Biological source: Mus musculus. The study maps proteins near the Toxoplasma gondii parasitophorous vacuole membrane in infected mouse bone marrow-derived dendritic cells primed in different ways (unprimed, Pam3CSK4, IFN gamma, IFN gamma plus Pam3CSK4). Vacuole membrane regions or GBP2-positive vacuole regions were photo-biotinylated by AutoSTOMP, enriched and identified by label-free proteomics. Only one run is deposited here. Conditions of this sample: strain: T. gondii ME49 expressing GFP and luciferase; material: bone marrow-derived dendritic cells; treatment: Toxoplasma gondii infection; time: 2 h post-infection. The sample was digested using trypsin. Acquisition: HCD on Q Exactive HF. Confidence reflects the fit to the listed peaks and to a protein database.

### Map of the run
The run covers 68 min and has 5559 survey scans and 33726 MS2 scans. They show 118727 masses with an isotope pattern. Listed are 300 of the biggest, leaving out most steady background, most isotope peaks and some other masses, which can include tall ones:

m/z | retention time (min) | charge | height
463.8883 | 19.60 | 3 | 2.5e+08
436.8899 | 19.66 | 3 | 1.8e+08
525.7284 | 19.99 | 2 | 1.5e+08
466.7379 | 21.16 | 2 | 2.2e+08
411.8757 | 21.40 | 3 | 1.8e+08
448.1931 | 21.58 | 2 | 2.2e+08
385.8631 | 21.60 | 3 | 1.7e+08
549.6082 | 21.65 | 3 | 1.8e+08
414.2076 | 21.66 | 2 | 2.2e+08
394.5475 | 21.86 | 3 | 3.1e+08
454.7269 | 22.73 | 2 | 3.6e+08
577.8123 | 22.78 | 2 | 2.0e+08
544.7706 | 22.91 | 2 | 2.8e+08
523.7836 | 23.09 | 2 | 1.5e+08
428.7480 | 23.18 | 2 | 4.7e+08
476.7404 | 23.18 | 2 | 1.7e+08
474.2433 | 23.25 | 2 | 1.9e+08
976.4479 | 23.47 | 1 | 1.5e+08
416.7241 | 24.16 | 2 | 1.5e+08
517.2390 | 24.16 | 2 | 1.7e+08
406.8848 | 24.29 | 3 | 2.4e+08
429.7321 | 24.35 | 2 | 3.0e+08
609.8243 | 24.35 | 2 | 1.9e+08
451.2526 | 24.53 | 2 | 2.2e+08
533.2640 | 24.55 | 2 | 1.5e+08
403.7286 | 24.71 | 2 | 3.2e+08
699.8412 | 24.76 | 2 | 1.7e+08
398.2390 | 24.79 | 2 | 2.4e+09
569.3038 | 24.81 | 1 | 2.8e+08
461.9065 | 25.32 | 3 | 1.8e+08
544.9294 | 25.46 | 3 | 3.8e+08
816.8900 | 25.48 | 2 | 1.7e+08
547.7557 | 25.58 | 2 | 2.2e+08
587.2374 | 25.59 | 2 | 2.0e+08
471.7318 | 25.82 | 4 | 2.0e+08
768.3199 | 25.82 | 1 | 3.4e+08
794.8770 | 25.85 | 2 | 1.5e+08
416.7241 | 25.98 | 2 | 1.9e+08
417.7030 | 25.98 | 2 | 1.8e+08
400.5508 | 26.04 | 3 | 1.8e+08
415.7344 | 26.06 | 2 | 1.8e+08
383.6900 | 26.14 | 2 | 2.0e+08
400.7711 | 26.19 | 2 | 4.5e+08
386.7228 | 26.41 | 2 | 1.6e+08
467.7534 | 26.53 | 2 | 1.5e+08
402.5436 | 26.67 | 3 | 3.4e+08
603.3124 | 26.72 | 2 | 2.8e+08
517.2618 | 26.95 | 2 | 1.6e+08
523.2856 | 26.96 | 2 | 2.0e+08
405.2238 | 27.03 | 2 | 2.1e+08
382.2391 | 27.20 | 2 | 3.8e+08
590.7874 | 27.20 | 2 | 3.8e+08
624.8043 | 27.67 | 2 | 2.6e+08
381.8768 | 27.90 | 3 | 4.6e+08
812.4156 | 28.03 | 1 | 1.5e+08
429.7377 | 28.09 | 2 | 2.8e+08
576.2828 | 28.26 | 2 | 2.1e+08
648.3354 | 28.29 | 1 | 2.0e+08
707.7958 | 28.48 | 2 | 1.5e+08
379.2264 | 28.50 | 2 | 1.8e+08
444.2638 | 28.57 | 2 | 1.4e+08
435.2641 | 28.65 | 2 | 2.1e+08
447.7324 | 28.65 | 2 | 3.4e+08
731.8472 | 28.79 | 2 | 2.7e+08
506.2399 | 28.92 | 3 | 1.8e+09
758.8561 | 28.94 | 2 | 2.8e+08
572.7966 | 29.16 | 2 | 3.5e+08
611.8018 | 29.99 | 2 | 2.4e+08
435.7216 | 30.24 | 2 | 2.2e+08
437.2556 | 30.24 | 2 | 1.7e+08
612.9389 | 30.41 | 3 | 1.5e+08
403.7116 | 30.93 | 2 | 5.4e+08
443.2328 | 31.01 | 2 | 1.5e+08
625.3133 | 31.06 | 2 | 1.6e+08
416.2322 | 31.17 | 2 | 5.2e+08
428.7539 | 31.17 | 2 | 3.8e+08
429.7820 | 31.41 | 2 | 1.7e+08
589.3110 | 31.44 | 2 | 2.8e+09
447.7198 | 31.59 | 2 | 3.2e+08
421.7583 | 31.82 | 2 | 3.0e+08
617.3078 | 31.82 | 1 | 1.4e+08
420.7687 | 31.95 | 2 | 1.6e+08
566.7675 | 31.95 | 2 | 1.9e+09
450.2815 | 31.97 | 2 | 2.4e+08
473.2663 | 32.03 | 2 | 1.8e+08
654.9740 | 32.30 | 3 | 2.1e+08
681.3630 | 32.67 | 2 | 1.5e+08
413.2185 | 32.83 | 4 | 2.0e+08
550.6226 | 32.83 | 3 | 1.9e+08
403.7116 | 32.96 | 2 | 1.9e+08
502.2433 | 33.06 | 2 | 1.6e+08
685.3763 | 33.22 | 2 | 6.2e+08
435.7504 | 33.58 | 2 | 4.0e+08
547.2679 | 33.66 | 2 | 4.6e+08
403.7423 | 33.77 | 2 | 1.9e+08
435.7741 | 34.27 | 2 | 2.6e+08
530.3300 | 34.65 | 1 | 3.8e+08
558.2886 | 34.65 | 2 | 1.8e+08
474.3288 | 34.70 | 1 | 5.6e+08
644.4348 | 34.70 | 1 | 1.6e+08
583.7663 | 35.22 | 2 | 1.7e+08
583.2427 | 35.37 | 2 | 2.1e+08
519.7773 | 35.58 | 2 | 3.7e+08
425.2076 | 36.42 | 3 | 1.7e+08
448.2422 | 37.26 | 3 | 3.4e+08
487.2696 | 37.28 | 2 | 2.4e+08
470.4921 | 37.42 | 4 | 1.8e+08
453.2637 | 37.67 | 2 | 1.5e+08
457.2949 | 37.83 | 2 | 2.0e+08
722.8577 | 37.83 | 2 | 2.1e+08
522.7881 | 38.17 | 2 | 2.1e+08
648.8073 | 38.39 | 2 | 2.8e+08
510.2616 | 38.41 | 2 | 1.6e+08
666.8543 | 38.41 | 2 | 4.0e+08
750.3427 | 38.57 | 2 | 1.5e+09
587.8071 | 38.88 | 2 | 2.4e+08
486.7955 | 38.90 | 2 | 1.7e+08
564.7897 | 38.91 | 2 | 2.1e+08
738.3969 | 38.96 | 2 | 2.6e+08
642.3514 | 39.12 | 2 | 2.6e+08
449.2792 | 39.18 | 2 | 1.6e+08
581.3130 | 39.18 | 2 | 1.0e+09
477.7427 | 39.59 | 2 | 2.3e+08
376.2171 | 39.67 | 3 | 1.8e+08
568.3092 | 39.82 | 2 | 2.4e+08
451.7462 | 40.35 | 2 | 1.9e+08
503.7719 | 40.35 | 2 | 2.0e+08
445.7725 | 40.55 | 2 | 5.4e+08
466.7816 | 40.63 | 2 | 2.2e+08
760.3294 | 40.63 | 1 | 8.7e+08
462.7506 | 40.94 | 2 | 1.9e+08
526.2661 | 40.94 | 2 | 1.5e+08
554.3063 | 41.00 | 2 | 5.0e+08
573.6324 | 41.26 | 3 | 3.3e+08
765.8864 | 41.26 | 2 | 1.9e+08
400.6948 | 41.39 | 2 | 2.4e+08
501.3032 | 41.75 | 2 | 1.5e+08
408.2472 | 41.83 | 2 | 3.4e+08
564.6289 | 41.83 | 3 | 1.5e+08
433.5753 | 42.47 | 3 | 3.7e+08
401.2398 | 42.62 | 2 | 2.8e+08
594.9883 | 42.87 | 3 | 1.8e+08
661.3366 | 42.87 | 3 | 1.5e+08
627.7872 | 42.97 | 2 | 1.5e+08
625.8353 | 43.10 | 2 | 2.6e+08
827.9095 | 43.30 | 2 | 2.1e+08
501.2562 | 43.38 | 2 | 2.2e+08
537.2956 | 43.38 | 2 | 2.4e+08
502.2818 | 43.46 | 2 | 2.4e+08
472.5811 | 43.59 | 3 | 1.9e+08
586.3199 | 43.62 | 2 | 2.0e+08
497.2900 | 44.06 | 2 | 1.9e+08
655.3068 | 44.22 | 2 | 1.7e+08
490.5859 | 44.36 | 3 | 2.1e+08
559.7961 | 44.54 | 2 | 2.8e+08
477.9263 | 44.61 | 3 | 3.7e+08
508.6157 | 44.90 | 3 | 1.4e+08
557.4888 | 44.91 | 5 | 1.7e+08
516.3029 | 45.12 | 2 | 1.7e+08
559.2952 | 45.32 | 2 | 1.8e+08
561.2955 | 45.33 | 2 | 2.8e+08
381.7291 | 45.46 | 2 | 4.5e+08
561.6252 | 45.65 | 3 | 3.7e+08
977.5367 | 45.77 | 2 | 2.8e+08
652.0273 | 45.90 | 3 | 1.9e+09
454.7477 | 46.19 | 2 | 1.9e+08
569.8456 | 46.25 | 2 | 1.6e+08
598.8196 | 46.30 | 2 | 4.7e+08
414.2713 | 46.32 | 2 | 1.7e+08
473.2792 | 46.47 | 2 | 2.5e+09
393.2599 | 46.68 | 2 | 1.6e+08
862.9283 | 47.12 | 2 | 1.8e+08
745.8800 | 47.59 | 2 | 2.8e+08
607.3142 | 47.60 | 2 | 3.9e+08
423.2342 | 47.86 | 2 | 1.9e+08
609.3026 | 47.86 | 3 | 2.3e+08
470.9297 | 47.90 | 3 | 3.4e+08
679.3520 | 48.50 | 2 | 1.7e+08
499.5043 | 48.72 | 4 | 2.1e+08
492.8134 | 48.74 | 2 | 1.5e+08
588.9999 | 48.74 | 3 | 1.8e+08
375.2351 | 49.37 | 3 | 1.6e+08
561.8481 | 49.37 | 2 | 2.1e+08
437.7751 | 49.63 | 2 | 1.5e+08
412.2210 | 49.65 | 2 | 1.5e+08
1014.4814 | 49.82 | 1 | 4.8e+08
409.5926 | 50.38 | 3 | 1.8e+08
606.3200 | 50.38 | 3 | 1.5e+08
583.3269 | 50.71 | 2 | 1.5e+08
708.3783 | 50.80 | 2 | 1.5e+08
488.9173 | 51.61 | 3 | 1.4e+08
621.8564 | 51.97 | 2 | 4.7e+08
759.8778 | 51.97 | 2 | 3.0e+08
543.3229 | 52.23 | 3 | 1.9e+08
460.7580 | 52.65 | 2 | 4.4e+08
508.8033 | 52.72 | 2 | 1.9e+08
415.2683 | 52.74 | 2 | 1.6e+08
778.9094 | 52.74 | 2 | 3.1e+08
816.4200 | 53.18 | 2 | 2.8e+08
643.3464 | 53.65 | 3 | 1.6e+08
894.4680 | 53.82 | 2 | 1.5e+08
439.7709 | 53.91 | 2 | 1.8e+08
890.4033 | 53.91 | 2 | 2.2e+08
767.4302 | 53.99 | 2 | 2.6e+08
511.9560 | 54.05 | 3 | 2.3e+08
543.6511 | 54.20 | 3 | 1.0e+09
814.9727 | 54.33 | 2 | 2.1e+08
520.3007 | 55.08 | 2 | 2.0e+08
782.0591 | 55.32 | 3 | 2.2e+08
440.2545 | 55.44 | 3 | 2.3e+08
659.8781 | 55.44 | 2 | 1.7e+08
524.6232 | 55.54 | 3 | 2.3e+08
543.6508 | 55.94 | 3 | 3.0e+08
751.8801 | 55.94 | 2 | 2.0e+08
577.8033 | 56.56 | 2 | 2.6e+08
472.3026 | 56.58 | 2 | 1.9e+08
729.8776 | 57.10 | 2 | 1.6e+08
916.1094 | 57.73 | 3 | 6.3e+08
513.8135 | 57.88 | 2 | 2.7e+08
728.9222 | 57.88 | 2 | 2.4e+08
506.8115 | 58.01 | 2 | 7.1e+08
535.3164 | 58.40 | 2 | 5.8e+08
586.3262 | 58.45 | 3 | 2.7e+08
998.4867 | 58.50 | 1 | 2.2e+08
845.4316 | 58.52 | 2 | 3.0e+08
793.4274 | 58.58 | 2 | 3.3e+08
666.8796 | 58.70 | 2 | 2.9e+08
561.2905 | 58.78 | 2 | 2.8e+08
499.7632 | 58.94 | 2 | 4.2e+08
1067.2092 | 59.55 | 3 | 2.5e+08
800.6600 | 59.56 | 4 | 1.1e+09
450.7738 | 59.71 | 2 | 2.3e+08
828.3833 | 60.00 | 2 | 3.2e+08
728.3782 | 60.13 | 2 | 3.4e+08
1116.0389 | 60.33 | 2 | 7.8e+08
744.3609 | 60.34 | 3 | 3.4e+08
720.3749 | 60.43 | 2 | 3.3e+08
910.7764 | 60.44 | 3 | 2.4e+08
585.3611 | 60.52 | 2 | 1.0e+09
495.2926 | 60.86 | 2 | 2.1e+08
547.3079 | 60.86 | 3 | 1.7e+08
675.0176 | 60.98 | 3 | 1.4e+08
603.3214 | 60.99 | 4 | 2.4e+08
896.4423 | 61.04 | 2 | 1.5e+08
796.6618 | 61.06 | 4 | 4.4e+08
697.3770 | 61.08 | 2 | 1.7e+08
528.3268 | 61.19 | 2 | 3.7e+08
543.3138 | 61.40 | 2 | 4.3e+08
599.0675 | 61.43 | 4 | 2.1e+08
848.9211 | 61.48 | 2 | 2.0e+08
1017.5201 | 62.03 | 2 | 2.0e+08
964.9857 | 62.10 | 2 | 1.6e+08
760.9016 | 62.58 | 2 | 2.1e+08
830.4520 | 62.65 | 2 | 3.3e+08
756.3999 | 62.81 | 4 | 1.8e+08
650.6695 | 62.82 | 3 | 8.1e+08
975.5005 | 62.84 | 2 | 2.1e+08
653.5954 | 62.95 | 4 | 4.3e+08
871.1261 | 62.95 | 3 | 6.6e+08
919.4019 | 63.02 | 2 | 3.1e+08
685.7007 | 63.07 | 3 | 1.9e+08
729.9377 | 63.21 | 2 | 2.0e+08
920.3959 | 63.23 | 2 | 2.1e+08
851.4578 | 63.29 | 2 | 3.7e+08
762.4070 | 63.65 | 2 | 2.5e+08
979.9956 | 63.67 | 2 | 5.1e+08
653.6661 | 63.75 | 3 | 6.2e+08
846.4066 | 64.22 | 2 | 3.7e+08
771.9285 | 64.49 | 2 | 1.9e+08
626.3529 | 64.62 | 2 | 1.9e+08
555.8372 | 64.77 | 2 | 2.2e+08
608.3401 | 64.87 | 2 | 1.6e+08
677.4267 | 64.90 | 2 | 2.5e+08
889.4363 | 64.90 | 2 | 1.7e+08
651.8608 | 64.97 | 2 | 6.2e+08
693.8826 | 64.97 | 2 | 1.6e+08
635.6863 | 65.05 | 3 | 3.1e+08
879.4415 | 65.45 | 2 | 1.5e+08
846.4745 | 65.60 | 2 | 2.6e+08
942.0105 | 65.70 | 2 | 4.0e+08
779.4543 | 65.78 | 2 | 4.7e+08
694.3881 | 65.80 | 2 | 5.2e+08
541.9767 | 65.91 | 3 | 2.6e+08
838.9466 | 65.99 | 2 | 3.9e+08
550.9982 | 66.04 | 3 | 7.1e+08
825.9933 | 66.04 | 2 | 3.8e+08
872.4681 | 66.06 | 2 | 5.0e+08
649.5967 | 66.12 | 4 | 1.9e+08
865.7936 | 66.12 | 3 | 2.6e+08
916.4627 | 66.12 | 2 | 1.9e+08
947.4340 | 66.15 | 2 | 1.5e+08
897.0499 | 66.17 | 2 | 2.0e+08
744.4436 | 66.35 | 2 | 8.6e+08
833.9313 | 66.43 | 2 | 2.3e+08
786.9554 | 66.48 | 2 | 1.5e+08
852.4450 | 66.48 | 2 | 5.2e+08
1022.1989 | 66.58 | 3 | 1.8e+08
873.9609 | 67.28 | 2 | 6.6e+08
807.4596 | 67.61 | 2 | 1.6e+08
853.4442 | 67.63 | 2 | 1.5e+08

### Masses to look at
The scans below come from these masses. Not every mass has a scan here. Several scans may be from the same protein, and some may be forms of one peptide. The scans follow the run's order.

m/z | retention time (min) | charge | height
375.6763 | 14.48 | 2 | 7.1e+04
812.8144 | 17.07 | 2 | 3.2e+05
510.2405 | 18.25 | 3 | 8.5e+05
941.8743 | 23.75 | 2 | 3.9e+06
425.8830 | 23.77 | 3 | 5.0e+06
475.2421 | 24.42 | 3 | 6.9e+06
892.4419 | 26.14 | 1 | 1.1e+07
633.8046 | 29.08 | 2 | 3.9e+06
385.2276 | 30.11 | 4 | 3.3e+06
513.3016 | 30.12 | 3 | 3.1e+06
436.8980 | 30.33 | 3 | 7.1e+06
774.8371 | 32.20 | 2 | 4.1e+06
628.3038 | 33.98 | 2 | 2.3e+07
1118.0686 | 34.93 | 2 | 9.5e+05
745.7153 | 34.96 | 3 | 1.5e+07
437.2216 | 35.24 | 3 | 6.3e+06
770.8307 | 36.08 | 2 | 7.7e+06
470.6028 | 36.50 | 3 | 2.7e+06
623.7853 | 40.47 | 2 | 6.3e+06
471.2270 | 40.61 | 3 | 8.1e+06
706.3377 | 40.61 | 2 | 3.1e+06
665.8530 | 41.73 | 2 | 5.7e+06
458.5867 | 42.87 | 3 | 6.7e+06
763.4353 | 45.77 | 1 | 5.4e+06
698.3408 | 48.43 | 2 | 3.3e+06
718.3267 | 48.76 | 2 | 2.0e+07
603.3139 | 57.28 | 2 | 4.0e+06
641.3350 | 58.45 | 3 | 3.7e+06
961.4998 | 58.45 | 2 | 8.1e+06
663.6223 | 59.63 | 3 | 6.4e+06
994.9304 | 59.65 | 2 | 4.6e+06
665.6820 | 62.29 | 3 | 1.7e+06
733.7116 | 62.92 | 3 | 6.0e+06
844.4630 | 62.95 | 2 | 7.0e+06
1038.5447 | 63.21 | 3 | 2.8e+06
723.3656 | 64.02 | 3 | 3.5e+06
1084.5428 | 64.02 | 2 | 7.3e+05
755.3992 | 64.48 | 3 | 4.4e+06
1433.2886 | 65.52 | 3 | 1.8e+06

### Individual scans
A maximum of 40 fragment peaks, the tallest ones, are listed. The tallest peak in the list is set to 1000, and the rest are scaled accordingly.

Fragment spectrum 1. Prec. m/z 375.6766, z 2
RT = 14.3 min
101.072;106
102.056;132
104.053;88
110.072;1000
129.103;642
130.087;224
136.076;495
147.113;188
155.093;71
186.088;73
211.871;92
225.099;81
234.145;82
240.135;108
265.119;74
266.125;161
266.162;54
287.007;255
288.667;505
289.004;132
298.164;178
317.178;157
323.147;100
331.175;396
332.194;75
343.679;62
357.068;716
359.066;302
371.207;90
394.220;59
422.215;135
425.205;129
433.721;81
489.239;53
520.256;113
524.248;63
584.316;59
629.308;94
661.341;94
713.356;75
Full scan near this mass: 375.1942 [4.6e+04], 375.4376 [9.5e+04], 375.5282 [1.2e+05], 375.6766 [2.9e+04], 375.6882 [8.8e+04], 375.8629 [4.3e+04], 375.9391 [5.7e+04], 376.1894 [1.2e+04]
Suggested sequence: TEGGVC[Carbamidomethyl]K
Match confidence: highly likely
Peak identities: {"y1": 147.11, "y5": 520.26, "y1-H2O": 129.10, "y1-NH3": 130.09, "immonium E": 102.06}

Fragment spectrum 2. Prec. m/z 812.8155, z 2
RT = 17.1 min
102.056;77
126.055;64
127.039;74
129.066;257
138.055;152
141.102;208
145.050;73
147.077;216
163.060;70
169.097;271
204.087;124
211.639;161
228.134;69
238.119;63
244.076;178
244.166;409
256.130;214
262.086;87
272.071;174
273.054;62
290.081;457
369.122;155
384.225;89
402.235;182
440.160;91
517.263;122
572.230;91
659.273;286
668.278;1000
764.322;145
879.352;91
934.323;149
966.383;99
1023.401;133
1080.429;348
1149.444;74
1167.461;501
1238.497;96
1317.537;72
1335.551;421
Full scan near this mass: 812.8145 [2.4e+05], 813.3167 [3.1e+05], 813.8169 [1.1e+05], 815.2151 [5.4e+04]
Suggested sequence: C[Carbamidomethyl]EQGTYGNDC[Carbamidomethyl]HQR
Match confidence: about even
Peak identities: {"y11": 1335.55, "y11^2+": 668.28, "b2": 290.08, "y11-H2O": 1317.54, "y11-H2O^2+": 659.27, "b2-H2O": 272.07, "a2": 262.09, "immonium E": 102.06}

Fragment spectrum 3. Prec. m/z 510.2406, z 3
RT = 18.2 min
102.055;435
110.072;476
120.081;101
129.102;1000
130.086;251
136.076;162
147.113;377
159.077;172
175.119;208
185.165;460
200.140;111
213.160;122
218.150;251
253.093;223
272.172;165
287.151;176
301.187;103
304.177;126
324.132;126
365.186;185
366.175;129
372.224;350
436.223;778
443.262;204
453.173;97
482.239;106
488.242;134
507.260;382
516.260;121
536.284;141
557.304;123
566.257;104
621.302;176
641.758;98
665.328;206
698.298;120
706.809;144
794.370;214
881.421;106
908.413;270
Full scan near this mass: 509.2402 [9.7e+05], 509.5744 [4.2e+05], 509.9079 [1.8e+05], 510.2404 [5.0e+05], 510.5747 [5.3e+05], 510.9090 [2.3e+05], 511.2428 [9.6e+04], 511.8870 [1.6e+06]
Suggested sequence: VLDHAEENNAAM[Oxidation]AK
Match confidence: almost certain
Peak identities: {"y1": 147.11, "y2": 218.15, "y3": 365.19, "y4": 436.22, "y5": 507.26, "y6": 621.30, "b2": 213.16, "b5": 536.28, "b6": 665.33, "b7": 794.37, "b8": 908.41, "y1-H2O": 129.10, "y1-NH3": 130.09, "y2-H2O": 200.14, "y3-CH4SO": 301.19, "y4-CH4SO": 372.22, "y5-CH4SO": 443.26, "y6-CH4SO": 557.30, "y13-NH3^2+": 706.81, "a2": 185.17, "DH internal": 253.09, "DHA internal": 324.13, "LDH internal": 366.18, "DHAE internal": 453.17, "immonium E": 102.06, "immonium H": 110.07}

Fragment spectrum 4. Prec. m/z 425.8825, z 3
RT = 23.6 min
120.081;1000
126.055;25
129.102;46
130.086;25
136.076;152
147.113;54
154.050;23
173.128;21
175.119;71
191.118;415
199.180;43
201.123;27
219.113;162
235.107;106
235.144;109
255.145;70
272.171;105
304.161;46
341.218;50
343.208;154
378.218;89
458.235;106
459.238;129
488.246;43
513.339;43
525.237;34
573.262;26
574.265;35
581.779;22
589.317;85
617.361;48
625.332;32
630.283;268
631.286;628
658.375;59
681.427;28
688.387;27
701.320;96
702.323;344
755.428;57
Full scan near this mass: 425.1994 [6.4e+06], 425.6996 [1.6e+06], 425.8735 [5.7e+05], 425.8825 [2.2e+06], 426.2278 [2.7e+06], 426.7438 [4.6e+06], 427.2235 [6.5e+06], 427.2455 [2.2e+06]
Suggested sequence: IIC[Carbamidomethyl]NLKDDER
Match confidence: highly likely
Peak identities: {"y1": 175.12, "y2": 304.16, "y8^2+": 525.24, "y9^2+": 581.78, "y9-NH3^2+": 573.26, "a2": 199.18}

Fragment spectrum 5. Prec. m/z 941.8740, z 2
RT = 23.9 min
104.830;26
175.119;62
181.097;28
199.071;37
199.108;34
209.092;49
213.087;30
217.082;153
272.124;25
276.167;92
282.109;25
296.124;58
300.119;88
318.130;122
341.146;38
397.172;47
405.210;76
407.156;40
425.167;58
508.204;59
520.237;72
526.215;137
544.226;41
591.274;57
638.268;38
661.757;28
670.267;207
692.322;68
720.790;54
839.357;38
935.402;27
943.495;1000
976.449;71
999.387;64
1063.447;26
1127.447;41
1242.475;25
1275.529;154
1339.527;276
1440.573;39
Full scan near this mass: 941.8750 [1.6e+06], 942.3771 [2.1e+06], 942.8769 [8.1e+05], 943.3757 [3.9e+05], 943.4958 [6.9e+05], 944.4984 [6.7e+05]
Suggested sequence: EPSETPDQC[Carbamidomethyl]M[Oxidation]TADETR
Match confidence: almost certain
Peak identities: {"y1": 175.12, "y2": 276.17, "y3": 405.21, "y4": 520.24, "y5": 591.27, "y6": 692.32, "y7": 839.36, "y8": 999.39, "y9": 1127.45, "y10": 1242.48, "y11": 1339.53, "y11^2+": 670.27, "y12": 1440.57, "y12^2+": 720.79, "b5": 544.23, "y9-CH4SO": 1063.45, "y11-CH4SO": 1275.53, "y11-CH4SO^2+": 638.27, "y11-NH3^2+": 661.76, "b2-H2O": 209.09, "b3-H2O": 296.12, "b4-H2O": 425.17, "b5-H2O": 526.22, "a2": 199.11, "SE-H2O internal": 199.07, "PD internal": 213.09, "SE internal": 217.08, "SET-H2O internal": 300.12, "SET internal": 318.13, "PDQ internal": 341.15}

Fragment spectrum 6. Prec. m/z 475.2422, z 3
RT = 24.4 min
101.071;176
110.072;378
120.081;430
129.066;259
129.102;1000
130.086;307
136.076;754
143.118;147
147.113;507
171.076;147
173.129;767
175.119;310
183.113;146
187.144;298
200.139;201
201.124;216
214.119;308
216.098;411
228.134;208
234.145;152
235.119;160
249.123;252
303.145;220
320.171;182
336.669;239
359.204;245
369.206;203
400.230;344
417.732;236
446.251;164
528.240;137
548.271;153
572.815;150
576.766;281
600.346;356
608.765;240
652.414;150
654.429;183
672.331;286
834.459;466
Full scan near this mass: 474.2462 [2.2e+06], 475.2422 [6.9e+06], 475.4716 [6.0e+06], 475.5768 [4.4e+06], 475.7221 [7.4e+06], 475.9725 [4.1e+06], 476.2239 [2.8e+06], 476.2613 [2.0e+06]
Suggested sequence: TNLNM[Oxidation]PHSLPQR
Match confidence: almost certain
Peak identities: {"y1": 175.12, "y3": 400.23, "y5": 600.35, "y6^2+": 369.21, "y7": 834.46, "y7^2+": 417.73, "y9^2+": 548.27, "b2": 216.10, "immonium Q": 101.07, "immonium H": 110.07}

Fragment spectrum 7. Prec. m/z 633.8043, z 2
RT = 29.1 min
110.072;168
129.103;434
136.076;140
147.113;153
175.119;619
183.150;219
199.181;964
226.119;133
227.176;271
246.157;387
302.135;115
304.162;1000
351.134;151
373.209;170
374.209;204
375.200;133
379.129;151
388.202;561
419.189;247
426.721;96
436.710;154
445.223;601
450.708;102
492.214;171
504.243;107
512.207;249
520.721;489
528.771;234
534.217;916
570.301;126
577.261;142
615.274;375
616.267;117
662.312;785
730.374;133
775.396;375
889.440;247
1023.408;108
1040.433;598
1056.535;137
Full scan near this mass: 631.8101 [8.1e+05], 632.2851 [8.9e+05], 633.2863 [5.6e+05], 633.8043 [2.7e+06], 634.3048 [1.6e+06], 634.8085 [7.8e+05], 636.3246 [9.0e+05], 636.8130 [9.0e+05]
Relative to scan 4, the neutral mass is about 9.03 Da lighter. Shared peaks include that scan's y1 and y2. Shifted by that mass, divided by the ion's charge: scan 4's y8^2+ to 520.72, y9^2+ to 577.26.
Suggested sequence: IIC[Trioxidation]NLKDDER
Match confidence: highly likely
Peak identities: {"y1": 175.12, "y2": 304.16, "y3": 419.19, "y4": 534.22, "y5": 662.31, "y6": 775.40, "y6^2+": 388.20, "y7": 889.44, "y7^2+": 445.22, "y8": 1040.43, "y8^2+": 520.72, "y9^2+": 577.26, "b2": 227.18, "b4": 492.21, "y7-NH3^2+": 436.71, "y8-NH3": 1023.41, "y8-NH3^2+": 512.21, "a2": 199.18, "IC[Trioxidation]N internal": 379.13}

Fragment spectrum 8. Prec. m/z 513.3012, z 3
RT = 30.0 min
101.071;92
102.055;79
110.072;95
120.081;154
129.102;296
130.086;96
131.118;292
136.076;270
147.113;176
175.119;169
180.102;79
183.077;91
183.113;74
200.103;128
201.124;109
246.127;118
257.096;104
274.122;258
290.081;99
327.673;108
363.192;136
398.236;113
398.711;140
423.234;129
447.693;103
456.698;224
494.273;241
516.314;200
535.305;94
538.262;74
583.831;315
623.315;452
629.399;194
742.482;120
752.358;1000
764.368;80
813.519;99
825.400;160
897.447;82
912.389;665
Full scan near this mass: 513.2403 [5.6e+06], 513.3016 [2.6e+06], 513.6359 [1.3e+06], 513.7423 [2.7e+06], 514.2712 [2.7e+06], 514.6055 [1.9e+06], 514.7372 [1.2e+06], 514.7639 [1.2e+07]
Suggested sequence: KLM[Oxidation]HQAALLGQALK
Match confidence: highly likely
Peak identities: {"y1": 147.11, "y5": 516.31, "y6": 629.40, "y7": 742.48, "y8": 813.52, "b5^2+": 327.67, "b6^2+": 363.19, "b7^2+": 398.71, "y1-H2O": 129.10, "y1-NH3": 130.09, "immonium Q": 101.07, "immonium H": 110.07}

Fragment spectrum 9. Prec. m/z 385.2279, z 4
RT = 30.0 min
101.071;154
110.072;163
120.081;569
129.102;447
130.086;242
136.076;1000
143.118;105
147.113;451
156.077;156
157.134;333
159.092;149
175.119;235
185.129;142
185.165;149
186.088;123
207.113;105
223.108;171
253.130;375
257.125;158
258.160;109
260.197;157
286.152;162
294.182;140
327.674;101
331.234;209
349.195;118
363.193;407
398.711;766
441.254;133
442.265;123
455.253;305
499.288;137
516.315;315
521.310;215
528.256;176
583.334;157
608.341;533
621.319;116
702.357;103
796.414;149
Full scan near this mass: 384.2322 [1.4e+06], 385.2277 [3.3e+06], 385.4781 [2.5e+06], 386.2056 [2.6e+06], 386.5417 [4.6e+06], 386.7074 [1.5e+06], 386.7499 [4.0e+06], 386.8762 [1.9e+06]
The same neutral mass as scan 8, at another charge and at about the same time. The peaks in common include scan 8's b5^2+, b6^2+, b7^2+, y1 and y5.
Suggested sequence: KLM[Oxidation]HQAALLGQALK
Match confidence: almost certain
Peak identities: {"y1": 147.11, "y2": 260.20, "y3": 331.23, "y5": 516.32, "b5^2+": 327.67, "b6^2+": 363.19, "b7": 796.41, "b7^2+": 398.71, "b8^2+": 455.25, "y1-H2O": 129.10, "y1-NH3": 130.09, "y4-NH3": 442.27, "y5-NH3": 499.29, "GQA internal": 257.13, "immonium Q": 101.07, "immonium H": 110.07}

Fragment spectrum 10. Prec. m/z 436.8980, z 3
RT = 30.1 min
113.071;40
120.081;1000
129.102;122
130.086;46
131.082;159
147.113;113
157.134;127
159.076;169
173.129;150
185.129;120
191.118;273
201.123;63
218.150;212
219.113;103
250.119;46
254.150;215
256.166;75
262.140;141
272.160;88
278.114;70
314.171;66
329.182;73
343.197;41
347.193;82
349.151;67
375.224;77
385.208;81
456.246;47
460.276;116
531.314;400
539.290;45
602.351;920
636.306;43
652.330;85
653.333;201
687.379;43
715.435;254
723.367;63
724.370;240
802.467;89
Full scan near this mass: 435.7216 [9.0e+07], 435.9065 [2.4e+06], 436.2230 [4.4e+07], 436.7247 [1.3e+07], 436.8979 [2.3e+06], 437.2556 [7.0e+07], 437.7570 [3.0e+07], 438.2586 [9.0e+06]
Suggested sequence: unassigned
Some peaks fit a peptide that may have been co-isolated: ASIAALEAK (2+, m/z 437.26): y1 147.11, b2 159.08, y2 218.15, b3 272.16, b4 343.20, y3 347.19, y4 460.28, y5 531.31, y6 602.35, y7 715.44, y8 802.47

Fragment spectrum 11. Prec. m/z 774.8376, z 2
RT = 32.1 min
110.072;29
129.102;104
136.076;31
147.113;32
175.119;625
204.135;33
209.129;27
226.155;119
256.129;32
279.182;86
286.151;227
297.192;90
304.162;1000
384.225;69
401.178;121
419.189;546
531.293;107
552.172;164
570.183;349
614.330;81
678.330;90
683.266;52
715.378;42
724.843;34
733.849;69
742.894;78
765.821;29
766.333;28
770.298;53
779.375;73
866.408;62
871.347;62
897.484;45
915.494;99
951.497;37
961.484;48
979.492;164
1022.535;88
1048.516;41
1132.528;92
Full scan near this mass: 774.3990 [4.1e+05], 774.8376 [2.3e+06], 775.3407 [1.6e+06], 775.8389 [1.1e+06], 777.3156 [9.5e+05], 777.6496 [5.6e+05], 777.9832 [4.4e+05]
Suggested sequence: KPASFM[Oxidation]TSIC[Trioxidation]DER
Match confidence: highly likely
Peak identities: {"y1": 175.12, "y2": 304.16, "y3": 419.19, "y4": 570.18, "y5": 683.27, "y6": 770.30, "y7": 871.35, "b2": 226.16, "b3": 297.19, "b4": 384.23, "b5": 531.29, "b6": 678.33, "b7": 779.38, "b8": 866.41, "b9": 979.49, "y2-H2O": 286.15, "y3-H2O": 401.18, "y4-H2O": 552.17, "b2-NH3": 209.13, "b3-H2O": 279.18, "b6-CH4SO": 614.33, "b7-CH4SO": 715.38, "b9-CH4SO": 915.49, "b9-H2O": 961.48, "a9": 951.50, "PAS internal": 256.13}

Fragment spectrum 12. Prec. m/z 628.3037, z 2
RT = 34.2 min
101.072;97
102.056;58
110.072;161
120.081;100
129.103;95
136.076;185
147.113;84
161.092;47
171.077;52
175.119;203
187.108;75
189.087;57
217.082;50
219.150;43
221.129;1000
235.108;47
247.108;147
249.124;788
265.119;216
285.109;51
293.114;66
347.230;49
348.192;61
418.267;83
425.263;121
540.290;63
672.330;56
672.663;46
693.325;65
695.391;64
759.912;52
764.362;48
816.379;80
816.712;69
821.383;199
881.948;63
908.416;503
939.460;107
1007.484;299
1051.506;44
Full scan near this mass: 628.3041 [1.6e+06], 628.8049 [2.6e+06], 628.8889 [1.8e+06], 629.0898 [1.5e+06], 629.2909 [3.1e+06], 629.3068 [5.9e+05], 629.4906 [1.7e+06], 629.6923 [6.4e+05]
Suggested sequence: TFVSGAC[Carbamidomethyl]DASIK
Match confidence: almost certain
Peak identities: {"y1": 147.11, "y3": 347.23, "y4": 418.27, "y6": 693.33, "y7": 764.36, "y8": 821.38, "y9": 908.42, "y10": 1007.48, "b2": 249.12, "b3": 348.19, "y1-H2O": 129.10, "a2": 221.13, "VS internal": 187.11, "immonium F": 120.08}

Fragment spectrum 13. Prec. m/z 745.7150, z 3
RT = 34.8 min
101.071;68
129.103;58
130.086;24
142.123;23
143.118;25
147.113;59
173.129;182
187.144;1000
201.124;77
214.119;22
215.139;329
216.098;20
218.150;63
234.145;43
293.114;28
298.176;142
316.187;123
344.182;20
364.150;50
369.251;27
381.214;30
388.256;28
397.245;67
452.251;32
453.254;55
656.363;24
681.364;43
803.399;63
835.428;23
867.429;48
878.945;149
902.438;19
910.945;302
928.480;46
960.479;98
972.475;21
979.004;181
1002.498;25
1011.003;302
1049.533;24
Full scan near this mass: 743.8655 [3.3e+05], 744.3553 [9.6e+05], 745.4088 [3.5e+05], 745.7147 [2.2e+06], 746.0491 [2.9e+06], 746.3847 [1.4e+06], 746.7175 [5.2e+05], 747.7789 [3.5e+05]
Suggested sequence: TITVSQDEGVRPSTTM[Oxidation]QGLAK
Match confidence: almost certain
Peak identities: {"y1": 147.11, "y2": 218.15, "y4": 388.26, "y10": 1049.53, "y13^2+": 681.36, "y15^2+": 803.40, "y16^2+": 867.43, "y17^2+": 910.95, "y18^2+": 960.48, "y19^2+": 1011.00, "b2": 215.14, "b3": 316.19, "y1-H2O": 129.10, "y1-NH3": 130.09, "y2-NH3": 201.12, "y16-CH4SO^2+": 835.43, "y17-CH4SO^2+": 878.95, "y17-NH3^2+": 902.44, "y18-CH4SO^2+": 928.48, "y19-CH4SO^2+": 979.00, "y19-NH3^2+": 1002.50, "b3-H2O": 298.18, "b4-H2O": 397.25, "a2": 187.14, "SQ internal": 216.10, "immonium Q": 101.07}

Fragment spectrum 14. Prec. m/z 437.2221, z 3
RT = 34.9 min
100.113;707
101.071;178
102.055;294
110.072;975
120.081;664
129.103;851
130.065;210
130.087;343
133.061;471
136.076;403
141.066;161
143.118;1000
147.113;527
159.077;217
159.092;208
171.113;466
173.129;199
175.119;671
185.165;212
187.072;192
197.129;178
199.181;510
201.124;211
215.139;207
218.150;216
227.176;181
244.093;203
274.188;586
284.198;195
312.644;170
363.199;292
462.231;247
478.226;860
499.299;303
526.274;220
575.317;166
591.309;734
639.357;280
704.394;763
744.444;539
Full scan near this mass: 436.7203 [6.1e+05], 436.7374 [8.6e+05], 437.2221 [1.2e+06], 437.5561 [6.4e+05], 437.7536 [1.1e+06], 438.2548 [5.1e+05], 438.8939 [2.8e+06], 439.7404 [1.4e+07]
Suggested sequence: DQAEQVLHDVR
Match confidence: almost certain
Peak identities: {"y1": 175.12, "y2": 274.19, "y4": 526.27, "y5": 639.36, "b2": 244.09, "immonium Q": 101.07, "immonium E": 102.06, "immonium H": 110.07}
Likely co-fragmented peptide: GILIDTSR (2+, m/z 437.75): b2 171.11, b3 284.20, y3 363.20, y4 478.23, y5 591.31, y6 704.39

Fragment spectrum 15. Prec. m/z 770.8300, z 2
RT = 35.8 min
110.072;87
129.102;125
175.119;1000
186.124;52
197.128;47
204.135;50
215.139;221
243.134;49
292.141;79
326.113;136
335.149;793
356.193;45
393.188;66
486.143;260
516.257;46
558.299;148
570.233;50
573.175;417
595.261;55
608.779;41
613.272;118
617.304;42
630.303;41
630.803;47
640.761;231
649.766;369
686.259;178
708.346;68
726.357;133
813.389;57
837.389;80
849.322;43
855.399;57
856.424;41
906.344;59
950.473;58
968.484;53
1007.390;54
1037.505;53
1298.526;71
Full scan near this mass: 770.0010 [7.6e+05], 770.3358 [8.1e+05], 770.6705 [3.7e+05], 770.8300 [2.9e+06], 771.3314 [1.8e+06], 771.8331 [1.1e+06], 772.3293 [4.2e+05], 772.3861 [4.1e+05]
Suggested sequence: ELPGHTGYLSC[Trioxidation]C[Carbamidomethyl]R
Match confidence: highly likely
Peak identities: {"y1": 175.12, "y2": 335.15, "y3": 486.14, "y4": 573.18, "y5": 686.26, "y6": 849.32, "y7": 906.34, "y8": 1007.39, "y11": 1298.53, "y11^2+": 649.77, "b2": 243.13, "b8": 855.40, "b9": 968.48, "y11-H2O^2+": 640.76, "b5-H2O": 516.26, "b6-H2O": 617.30, "b8-H2O": 837.39, "b9-H2O": 950.47, "b10-H2O": 1037.51, "a2": 215.14, "PGH internal": 292.14, "PGHT internal": 393.19, "PGHTGY internal": 613.27, "immonium H": 110.07}

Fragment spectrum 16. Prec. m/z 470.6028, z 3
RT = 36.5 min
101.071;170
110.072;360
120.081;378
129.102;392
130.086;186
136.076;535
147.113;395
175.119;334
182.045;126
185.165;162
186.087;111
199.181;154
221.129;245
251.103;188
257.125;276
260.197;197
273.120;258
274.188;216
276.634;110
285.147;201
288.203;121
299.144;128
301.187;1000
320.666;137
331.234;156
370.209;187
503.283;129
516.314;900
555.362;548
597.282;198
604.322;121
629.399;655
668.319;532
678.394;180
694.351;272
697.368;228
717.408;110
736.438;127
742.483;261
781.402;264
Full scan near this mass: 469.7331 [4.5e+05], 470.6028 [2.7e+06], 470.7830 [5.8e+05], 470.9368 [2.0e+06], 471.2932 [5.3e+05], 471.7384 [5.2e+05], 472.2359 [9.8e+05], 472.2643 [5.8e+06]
Relative to scan 8, this peptide measures about 128.10 Da lighter. Shared peaks include scan 8's y1, y5, y6 and y7. Shifted by that mass, divided by the ion's charge: that scan's b6^2+ to 299.14 (b5^2+ here).
Suggested sequence: LM[Oxidation]HQAALLGQALK
Match confidence: almost certain
Peak identities: {"y1": 147.11, "y2": 260.20, "y3": 331.23, "y5": 516.31, "y6": 629.40, "y7": 742.48, "b5": 597.28, "b5^2+": 299.14, "b6": 668.32, "b7": 781.40, "y1-H2O": 129.10, "y1-NH3": 130.09, "b6-CH4SO": 604.32, "b7-CH4SO": 717.41, "GQA internal": 257.13, "LGQA internal": 370.21, "immonium Q": 101.07, "immonium H": 110.07}

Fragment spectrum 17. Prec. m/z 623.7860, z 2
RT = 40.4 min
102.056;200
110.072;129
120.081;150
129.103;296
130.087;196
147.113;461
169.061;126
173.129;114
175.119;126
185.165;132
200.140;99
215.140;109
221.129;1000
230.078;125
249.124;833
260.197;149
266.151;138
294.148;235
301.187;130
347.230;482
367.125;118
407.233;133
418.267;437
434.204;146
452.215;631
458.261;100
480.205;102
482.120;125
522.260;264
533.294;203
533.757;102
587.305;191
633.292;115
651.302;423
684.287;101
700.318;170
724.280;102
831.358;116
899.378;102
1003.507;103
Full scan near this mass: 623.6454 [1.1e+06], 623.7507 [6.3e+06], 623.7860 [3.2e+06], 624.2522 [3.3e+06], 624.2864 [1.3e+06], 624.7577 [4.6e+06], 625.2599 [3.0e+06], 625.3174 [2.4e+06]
Relative to scan 12, the neutral mass is about 9.04 Da lighter. Recurring here: scan 12's b2, y1, y3 and y4. Shifted by that mass: that scan's y6 to 684.29, y9 to 899.38.
Suggested sequence: TFVSGAC[Trioxidation]DASIK
Match confidence: highly likely
Peak identities: {"y1": 147.11, "y2": 260.20, "y3": 347.23, "y4": 418.27, "y5": 533.29, "y6": 684.29, "y9": 899.38, "b2": 249.12, "y1-H2O": 129.10, "y1-NH3": 130.09, "a2": 221.13, "immonium F": 120.08}

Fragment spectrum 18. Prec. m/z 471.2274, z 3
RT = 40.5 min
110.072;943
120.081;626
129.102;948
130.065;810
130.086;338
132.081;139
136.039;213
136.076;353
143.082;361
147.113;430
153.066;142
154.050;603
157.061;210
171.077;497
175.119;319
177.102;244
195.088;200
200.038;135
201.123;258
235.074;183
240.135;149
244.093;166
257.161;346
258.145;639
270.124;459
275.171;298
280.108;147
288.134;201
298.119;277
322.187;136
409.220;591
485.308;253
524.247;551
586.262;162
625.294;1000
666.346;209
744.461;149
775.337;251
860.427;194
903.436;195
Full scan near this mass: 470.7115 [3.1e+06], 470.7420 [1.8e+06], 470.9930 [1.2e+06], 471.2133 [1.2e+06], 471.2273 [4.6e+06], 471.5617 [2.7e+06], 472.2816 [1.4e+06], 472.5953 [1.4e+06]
Suggested sequence: SM[Oxidation]GFIGHYLDQK
Match confidence: highly likely
Peak identities: {"y1": 147.11, "y2": 275.17, "y5": 666.35, "y7": 860.43, "b2": 235.07, "y1-H2O": 129.10, "y1-NH3": 130.09, "y2-H2O": 257.16, "y2-NH3": 258.15, "b2-CH4SO": 171.08, "immonium H": 110.07, "immonium F": 120.08, "immonium Y": 136.08}

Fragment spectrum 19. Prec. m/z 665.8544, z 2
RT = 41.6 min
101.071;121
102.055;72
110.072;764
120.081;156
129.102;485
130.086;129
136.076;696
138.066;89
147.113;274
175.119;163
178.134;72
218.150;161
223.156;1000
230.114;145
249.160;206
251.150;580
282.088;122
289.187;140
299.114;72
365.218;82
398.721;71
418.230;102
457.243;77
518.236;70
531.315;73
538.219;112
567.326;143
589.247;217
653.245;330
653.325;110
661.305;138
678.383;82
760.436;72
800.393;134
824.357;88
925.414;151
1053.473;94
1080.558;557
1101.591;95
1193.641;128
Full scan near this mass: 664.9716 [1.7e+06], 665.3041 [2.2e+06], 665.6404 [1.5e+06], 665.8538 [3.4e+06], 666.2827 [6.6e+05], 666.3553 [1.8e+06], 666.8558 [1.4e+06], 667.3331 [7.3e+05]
Suggested sequence: HISDTVFLEAAK
Match confidence: almost certain
Peak identities: {"y1": 147.11, "y2": 218.15, "y3": 289.19, "y4": 418.23, "y5": 531.32, "y6": 678.38, "y10": 1080.56, "y11": 1193.64, "b2": 251.15, "b6": 653.33, "b7": 800.39, "b8^2+": 457.24, "y1-H2O": 129.10, "y1-NH3": 130.09, "a2": 223.16, "immonium E": 102.06, "immonium H": 110.07, "immonium F": 120.08}

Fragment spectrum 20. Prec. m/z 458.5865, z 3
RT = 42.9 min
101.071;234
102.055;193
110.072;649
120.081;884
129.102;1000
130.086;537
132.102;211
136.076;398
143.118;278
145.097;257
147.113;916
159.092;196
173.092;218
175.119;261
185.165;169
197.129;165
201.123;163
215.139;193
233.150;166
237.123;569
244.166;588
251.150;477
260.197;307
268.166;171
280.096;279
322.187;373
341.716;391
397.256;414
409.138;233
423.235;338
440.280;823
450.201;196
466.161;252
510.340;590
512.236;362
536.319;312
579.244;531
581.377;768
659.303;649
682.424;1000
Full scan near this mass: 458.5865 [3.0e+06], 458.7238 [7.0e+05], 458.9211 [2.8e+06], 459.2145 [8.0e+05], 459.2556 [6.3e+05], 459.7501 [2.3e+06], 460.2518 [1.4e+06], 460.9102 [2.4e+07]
Suggested sequence: C[Trioxidation]KELGITALHIK
Match confidence: highly likely
Peak identities: {"y1": 147.11, "y2": 260.20, "y3": 397.26, "y4": 510.34, "y5": 581.38, "y6": 682.42, "y6^2+": 341.72, "b2": 280.10, "b3": 409.14, "b5": 579.24, "y1-H2O": 129.10, "y1-NH3": 130.09, "ALH internal": 322.19, "TALH internal": 423.24, "immonium E": 102.06, "immonium H": 110.07}

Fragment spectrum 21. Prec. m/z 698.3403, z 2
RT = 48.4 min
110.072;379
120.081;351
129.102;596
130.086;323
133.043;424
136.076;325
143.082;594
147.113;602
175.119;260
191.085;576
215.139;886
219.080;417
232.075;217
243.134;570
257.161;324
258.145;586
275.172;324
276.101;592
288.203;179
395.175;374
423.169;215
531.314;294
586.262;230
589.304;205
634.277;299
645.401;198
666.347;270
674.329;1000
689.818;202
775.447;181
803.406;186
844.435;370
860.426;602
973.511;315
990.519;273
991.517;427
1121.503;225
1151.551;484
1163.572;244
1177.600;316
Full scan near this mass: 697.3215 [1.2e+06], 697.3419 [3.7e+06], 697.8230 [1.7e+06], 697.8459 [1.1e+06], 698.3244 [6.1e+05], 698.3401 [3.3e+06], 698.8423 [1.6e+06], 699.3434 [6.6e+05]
Compared with scan 18, this peptide measures about 15.99 Da lighter. Recurring here: scan 18's y1, y2, y5 and y7. Shifted by that mass: that scan's b2 to 219.08.
Suggested sequence: SMGFIGHYLDQK
Match confidence: almost certain
Peak identities: {"y1": 147.11, "y2": 275.17, "y5": 666.35, "y6": 803.41, "y7": 860.43, "y8": 973.51, "y10": 1177.60, "y10^2+": 589.30, "b2": 219.08, "b3": 276.10, "b4": 423.17, "b10": 1121.50, "y1-H2O": 129.10, "y1-NH3": 130.09, "y2-H2O": 257.16, "y2-NH3": 258.15, "a2": 191.09, "a4": 395.18, "immonium H": 110.07, "immonium F": 120.08, "immonium Y": 136.08}

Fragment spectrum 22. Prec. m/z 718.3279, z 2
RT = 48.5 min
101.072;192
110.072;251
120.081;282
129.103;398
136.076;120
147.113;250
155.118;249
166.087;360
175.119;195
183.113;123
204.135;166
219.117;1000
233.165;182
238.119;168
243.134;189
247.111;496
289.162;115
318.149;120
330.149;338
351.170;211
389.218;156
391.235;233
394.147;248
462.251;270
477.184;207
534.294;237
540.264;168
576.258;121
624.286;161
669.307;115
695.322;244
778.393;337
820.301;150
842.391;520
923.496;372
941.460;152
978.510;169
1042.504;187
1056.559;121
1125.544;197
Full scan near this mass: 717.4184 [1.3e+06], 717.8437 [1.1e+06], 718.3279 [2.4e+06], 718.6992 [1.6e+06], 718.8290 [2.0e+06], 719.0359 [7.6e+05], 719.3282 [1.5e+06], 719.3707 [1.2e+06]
Suggested sequence: no peptide assigned

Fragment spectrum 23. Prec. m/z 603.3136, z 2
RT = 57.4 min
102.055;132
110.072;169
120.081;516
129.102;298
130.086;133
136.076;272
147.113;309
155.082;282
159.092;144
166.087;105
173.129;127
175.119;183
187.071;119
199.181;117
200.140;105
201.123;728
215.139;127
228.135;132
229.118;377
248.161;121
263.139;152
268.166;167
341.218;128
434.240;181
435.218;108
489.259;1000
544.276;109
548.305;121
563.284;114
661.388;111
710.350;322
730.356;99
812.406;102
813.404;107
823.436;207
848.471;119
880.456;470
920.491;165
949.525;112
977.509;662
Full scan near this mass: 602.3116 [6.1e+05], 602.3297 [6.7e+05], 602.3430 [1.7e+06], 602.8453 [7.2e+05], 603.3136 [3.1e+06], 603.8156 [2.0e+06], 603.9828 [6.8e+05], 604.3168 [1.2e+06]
Suggested sequence: VEPGLFEWTK
Match confidence: almost certain
Peak identities: {"y1": 147.11, "y2": 248.16, "y3": 434.24, "y4": 563.28, "y5": 710.35, "y6": 823.44, "y7": 880.46, "y8": 977.51, "y8^2+": 489.26, "b2": 229.12, "y1-H2O": 129.10, "y1-NH3": 130.09, "a2": 201.12, "PG internal": 155.08, "PGL internal": 268.17, "PGLFE internal": 544.28, "PGLFEW internal": 730.36, "immonium E": 102.06, "immonium F": 120.08, "immonium W": 159.09}

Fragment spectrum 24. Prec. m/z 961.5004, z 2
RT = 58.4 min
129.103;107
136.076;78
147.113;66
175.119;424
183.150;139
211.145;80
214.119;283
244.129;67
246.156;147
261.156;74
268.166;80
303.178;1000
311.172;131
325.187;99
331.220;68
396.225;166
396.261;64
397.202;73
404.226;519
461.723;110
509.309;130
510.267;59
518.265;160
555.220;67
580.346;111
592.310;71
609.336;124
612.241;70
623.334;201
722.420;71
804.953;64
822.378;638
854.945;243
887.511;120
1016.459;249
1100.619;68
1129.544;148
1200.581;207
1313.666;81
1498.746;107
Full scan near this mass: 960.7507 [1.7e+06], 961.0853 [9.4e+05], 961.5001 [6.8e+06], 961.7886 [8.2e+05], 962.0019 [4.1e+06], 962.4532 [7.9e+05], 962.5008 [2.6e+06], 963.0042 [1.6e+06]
Suggested sequence: VNPLGGAIALGHPLGC[Trioxidation]TGAR
Match confidence: highly likely
Peak identities: {"y1": 175.12, "y2": 246.16, "y3": 303.18, "y4": 404.23, "y5": 555.22, "y6": 612.24, "y8": 822.38, "y10": 1016.46, "y11": 1129.54, "y12": 1200.58, "y13": 1313.67, "y16": 1498.75, "y18^2+": 854.95, "b2": 214.12, "b3": 311.17, "b7": 609.34, "b8": 722.42, "b12": 1100.62, "b7-NH3": 592.31, "PL-CO internal": 183.15, "PL internal": 211.15, "PLG internal": 268.17, "NPL internal": 325.19, "PLGGA internal": 396.23, "PLGGAI internal": 509.31}

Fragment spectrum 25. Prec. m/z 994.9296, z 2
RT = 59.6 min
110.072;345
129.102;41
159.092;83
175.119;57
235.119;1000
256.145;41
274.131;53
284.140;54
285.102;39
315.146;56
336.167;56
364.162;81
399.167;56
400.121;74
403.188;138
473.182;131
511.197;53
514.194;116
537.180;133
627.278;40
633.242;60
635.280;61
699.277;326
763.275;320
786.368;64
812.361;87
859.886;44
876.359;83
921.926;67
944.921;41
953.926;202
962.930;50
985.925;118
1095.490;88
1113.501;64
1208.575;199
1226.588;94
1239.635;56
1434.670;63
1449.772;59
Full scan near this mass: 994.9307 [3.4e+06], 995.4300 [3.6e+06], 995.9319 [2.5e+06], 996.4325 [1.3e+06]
Suggested sequence: HPWDDISYVLPEHM[Oxidation]SM[Oxidation]
Match confidence: highly likely
Peak identities: {"y3": 400.12, "y4": 537.18, "y6": 763.28, "y7": 876.36, "b2": 235.12, "b9": 1113.50, "b10": 1226.59, "y4-CH4SO": 473.18, "y6-CH4SO": 699.28, "y7-CH4SO": 812.36, "b3-H2O": 403.19, "b5-H2O": 633.24, "b9-H2O": 1095.49, "b10-H2O": 1208.58, "b12-H2O": 1434.67, "b13-H2O^2+": 786.37, "b14-H2O^2+": 859.89, "precursor-CH4SO^2+": 962.93, "precursor-H2O^2+": 985.93, "PW-CO internal": 256.15, "PW internal": 284.14, "HM[Oxidation] internal": 285.10, "PEH internal": 364.16, "PWD internal": 399.17, "PEHM[Oxidation] internal": 511.20, "PWDD internal": 514.19, "PWDDI internal": 627.28, "immonium H": 110.07, "immonium W": 159.09}

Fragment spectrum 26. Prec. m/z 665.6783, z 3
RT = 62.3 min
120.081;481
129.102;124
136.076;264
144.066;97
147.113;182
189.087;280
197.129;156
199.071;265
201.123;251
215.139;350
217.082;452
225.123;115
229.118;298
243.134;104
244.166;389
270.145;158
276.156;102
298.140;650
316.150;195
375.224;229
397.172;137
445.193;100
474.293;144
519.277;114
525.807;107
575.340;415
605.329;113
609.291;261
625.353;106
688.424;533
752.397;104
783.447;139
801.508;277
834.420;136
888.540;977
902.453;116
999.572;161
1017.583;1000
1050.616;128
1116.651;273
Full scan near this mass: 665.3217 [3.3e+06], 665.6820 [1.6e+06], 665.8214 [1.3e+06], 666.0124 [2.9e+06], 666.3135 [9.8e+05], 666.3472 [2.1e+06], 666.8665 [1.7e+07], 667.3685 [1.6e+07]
Suggested sequence: SPFADGGLEAPGLSTLLGHR
Match confidence: about even
Competing matches: TLNTFLLRSEPTAC[Carbamidomethyl]FPK, less likely
Peak identities under the best match: {"y7": 783.45, "y10": 1050.62, "y10^2+": 525.81, "immonium F": 120.08}

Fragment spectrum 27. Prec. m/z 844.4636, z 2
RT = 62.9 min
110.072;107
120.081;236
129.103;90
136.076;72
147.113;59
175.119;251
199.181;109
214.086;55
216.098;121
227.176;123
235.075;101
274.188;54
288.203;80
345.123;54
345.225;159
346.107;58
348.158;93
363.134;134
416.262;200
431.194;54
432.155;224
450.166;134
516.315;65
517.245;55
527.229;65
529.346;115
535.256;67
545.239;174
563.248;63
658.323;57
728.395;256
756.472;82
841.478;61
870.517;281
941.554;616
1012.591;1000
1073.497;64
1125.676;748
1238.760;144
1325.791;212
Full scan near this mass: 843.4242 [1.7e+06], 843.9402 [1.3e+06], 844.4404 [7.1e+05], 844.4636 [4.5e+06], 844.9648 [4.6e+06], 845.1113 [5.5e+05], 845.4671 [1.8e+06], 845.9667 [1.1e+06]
Suggested sequence: NTM[Oxidation]SLLAANNLLAGLR
Match confidence: almost certain
Peak identities: {"y1": 175.12, "y2": 288.20, "y3": 345.23, "y4": 416.26, "y5": 529.35, "y7": 756.47, "y8": 870.52, "y9": 941.55, "y10": 1012.59, "y11": 1125.68, "y12": 1238.76, "y13": 1325.79, "b2": 216.10, "b3": 363.13, "b4": 450.17, "b5": 563.25, "b3-H2O": 345.12, "b3-NH3": 346.11, "b4-H2O": 432.16, "b5-H2O": 545.24, "b6-H2O": 658.32, "a5": 535.26, "LL-CO internal": 199.18, "LL internal": 227.18, "M[Oxidation]S internal": 235.08, "M[Oxidation]SL internal": 348.16}

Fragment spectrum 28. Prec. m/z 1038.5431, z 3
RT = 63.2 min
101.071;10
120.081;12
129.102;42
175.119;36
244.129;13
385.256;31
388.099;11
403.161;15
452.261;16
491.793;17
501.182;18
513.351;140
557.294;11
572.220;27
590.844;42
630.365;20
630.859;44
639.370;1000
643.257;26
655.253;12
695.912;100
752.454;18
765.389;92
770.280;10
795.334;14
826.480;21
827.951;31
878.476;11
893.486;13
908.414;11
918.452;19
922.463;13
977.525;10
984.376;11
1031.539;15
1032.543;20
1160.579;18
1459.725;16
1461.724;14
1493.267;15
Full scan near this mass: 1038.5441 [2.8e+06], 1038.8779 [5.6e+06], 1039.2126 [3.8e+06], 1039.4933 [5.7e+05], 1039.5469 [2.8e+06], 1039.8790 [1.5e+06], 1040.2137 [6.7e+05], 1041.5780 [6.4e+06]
Suggested sequence: no confident match

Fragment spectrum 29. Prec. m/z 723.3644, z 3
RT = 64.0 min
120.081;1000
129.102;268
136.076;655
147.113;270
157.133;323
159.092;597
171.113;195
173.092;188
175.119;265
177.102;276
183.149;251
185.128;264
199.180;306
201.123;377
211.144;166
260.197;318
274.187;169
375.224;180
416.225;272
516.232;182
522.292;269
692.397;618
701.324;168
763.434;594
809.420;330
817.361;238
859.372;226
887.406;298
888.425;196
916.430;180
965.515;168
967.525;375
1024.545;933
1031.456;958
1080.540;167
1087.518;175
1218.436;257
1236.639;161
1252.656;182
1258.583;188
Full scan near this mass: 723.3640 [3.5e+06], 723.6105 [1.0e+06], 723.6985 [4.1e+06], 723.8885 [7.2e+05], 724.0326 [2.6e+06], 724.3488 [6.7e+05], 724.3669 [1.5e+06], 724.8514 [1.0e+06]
Suggested sequence: ATSRPGC[Carbamidomethyl]SVDLGGFAGLFDLK
Match confidence: almost certain
Peak identities: {"y1": 147.11, "y2": 260.20, "y3": 375.22, "y4": 522.29, "y6": 692.40, "y7": 763.43, "y9": 967.53, "y10": 1024.55, "y12": 1252.66, "b2": 173.09, "b4": 416.23, "b8": 817.36, "b9": 916.43, "b10": 1031.46, "b10^2+": 516.23, "b13": 1258.58, "y1-H2O": 129.10, "b18-H2O^2+": 888.43, "LG internal": 171.11, "immonium F": 120.08}

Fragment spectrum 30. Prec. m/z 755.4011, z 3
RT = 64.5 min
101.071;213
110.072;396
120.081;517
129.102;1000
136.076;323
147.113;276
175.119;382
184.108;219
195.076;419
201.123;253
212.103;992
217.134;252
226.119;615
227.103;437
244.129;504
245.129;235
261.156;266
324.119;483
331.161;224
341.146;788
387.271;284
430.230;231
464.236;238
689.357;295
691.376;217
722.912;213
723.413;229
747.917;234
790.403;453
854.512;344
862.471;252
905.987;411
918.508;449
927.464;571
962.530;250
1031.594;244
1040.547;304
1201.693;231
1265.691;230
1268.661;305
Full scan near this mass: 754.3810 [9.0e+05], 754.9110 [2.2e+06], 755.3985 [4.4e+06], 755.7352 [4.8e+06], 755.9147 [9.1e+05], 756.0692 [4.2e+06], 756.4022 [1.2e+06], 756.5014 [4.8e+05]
Suggested sequence: NPELSTQLIDIIHTAASQANK
Match confidence: almost certain
Peak identities: {"y1": 147.11, "y2": 261.16, "y7": 689.36, "y8": 790.40, "y9": 927.46, "y9^2+": 464.24, "y10": 1040.55, "y12": 1268.66, "y13^2+": 691.38, "y14^2+": 747.92, "y16^2+": 862.47, "y17^2+": 905.99, "y18^2+": 962.53, "b2": 212.10, "b3": 341.15, "y1-H2O": 129.10, "y2-NH3": 244.13, "b2-NH3": 195.08, "b3-NH3": 324.12, "a2": 184.11, "LS internal": 201.12, "PE internal": 227.10, "TAAS internal": 331.16, "LSTQ internal": 430.23, "immonium Q": 101.07, "immonium H": 110.07}

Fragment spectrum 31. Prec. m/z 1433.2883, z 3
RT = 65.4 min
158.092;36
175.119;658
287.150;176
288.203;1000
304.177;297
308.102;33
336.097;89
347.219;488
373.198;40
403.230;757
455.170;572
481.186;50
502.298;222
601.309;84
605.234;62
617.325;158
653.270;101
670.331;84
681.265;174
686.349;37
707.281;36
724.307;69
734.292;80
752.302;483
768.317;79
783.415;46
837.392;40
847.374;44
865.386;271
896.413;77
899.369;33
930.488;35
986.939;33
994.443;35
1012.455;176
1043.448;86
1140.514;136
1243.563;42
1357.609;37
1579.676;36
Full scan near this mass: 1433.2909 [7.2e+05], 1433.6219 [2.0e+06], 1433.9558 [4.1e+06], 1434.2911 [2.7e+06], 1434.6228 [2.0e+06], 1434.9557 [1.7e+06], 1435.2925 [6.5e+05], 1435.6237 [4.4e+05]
Suggested sequence: no reliable match

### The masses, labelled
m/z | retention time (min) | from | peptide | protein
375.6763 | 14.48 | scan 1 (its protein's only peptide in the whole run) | TEGGVC[Carbamidomethyl]K | Trim67 (rests on one peptide)
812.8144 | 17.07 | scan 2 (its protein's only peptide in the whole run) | C[Carbamidomethyl]EQGTYGNDC[Carbamidomethyl]HQR (uncertain) | Megf10, if the peptide is right (rests on one peptide)
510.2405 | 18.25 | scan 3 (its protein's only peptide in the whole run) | VLDHAEENNAAM[Oxidation]AK | Uprt (rests on one peptide)
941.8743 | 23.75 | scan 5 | EPSETPDQC[Carbamidomethyl]M[Oxidation]TADETR | Cd44
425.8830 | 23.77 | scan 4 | IIC[Carbamidomethyl]NLKDDER | Txnrd1
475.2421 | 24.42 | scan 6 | TNLNM[Oxidation]PHSLPQR | Ubash3b
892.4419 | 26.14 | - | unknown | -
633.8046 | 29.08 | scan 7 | IIC[Trioxidation]NLKDDER | Txnrd1
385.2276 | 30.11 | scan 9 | KLM[Oxidation]HQAALLGQALK | Txnrd1
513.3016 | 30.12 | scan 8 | KLM[Oxidation]HQAALLGQALK | Txnrd1
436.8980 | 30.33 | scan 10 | unknown | -
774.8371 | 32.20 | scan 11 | KPASFM[Oxidation]TSIC[Trioxidation]DER | Acly
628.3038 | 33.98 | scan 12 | TFVSGAC[Carbamidomethyl]DASIK | Gnb2
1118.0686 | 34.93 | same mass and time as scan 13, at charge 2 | TITVSQDEGVRPSTTM[Oxidation]QGLAK | Acaa1a (or a close relative)
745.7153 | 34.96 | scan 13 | TITVSQDEGVRPSTTM[Oxidation]QGLAK | Acaa1a (or a close relative)
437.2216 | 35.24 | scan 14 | DQAEQVLHDVR | Gart
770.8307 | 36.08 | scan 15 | ELPGHTGYLSC[Trioxidation]C[Carbamidomethyl]R | Gnb2 (or a close relative)
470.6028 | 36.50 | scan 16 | LM[Oxidation]HQAALLGQALK | Txnrd1
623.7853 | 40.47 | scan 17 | TFVSGAC[Trioxidation]DASIK | Gnb2
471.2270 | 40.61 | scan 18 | SM[Oxidation]GFIGHYLDQK | Acly
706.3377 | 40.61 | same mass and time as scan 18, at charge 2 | SM[Oxidation]GFIGHYLDQK | Acly
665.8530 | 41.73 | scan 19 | HISDTVFLEAAK | Me2
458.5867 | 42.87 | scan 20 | C[Trioxidation]KELGITALHIK | Rps14
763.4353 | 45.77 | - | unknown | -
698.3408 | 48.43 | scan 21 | SMGFIGHYLDQK | Acly
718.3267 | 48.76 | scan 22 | unknown | -
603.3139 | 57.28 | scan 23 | VEPGLFEWTK | Ubash3b
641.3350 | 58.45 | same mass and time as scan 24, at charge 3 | VNPLGGAIALGHPLGC[Trioxidation]TGAR | Acaa1a (or a close relative)
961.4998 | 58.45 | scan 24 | VNPLGGAIALGHPLGC[Trioxidation]TGAR | Acaa1a (or a close relative)
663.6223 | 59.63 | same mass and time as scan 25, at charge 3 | HPWDDISYVLPEHM[Oxidation]SM[Oxidation] | Acly
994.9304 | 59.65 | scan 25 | HPWDDISYVLPEHM[Oxidation]SM[Oxidation] | Acly
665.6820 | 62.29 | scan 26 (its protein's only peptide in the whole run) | SPFADGGLEAPGLSTLLGHR (uncertain) | Ric1, if the peptide is right (rests on one peptide)
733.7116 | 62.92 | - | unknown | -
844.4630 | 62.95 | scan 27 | NTM[Oxidation]SLLAANNLLAGLR | Grhpr
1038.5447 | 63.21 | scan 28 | unknown | -
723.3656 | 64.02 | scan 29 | ATSRPGC[Carbamidomethyl]SVDLGGFAGLFDLK | Gart
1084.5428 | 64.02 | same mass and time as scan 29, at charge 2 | ATSRPGC[Carbamidomethyl]SVDLGGFAGLFDLK | Gart
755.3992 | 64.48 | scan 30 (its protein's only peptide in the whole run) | NPELSTQLIDIIHTAASQANK | Tex10 (rests on one peptide)
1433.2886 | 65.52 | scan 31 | unknown | -

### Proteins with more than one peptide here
- Scans 4, 7, 8, 9 and 16: 3 peptides of Thioredoxin reductase 1, cytoplasmic (Txnrd1, Q9JMH6). These scans cover residues 182-195 and 539-548 of its 613 residues.
- Scans 6 and 23: 2 peptides of Ubiquitin-associated and SH3 domain-containing protein B (Ubash3b, Q8BGG7). These scans cover residues 406-417 and 484-493 of its 638 residues.
- Scans 11, 18, 21 and 25: 3 peptides of ATP-citrate synthase (Acly, Q91V92). These scans cover residues 826-838, 1056-1067 and 1076-1091 of its 1091 residues.
- Scans 12, 15 and 17: 2 peptides of Guanine nucleotide-binding protein G(I)/G(S)/G(T) subunit beta-2 (Gnb2, P62880). These scans cover residues 138-150 and 198-209 of its 340 residues. 1 of the peptides could also come from a close relative.
- Scans 13 and 24: 2 peptides of 3-ketoacyl-CoA thiolase A, peroxisomal (Acaa1a, Q921H8). These scans cover residues 239-259 and 366-385 of its 424 residues. Each could also come from a close relative.
- Scans 14 and 29: 2 peptides of Trifunctional purine biosynthetic protein adenosine-3 (Gart, Q64737). These scans cover residues 460-480 and 744-754 of its 1010 residues.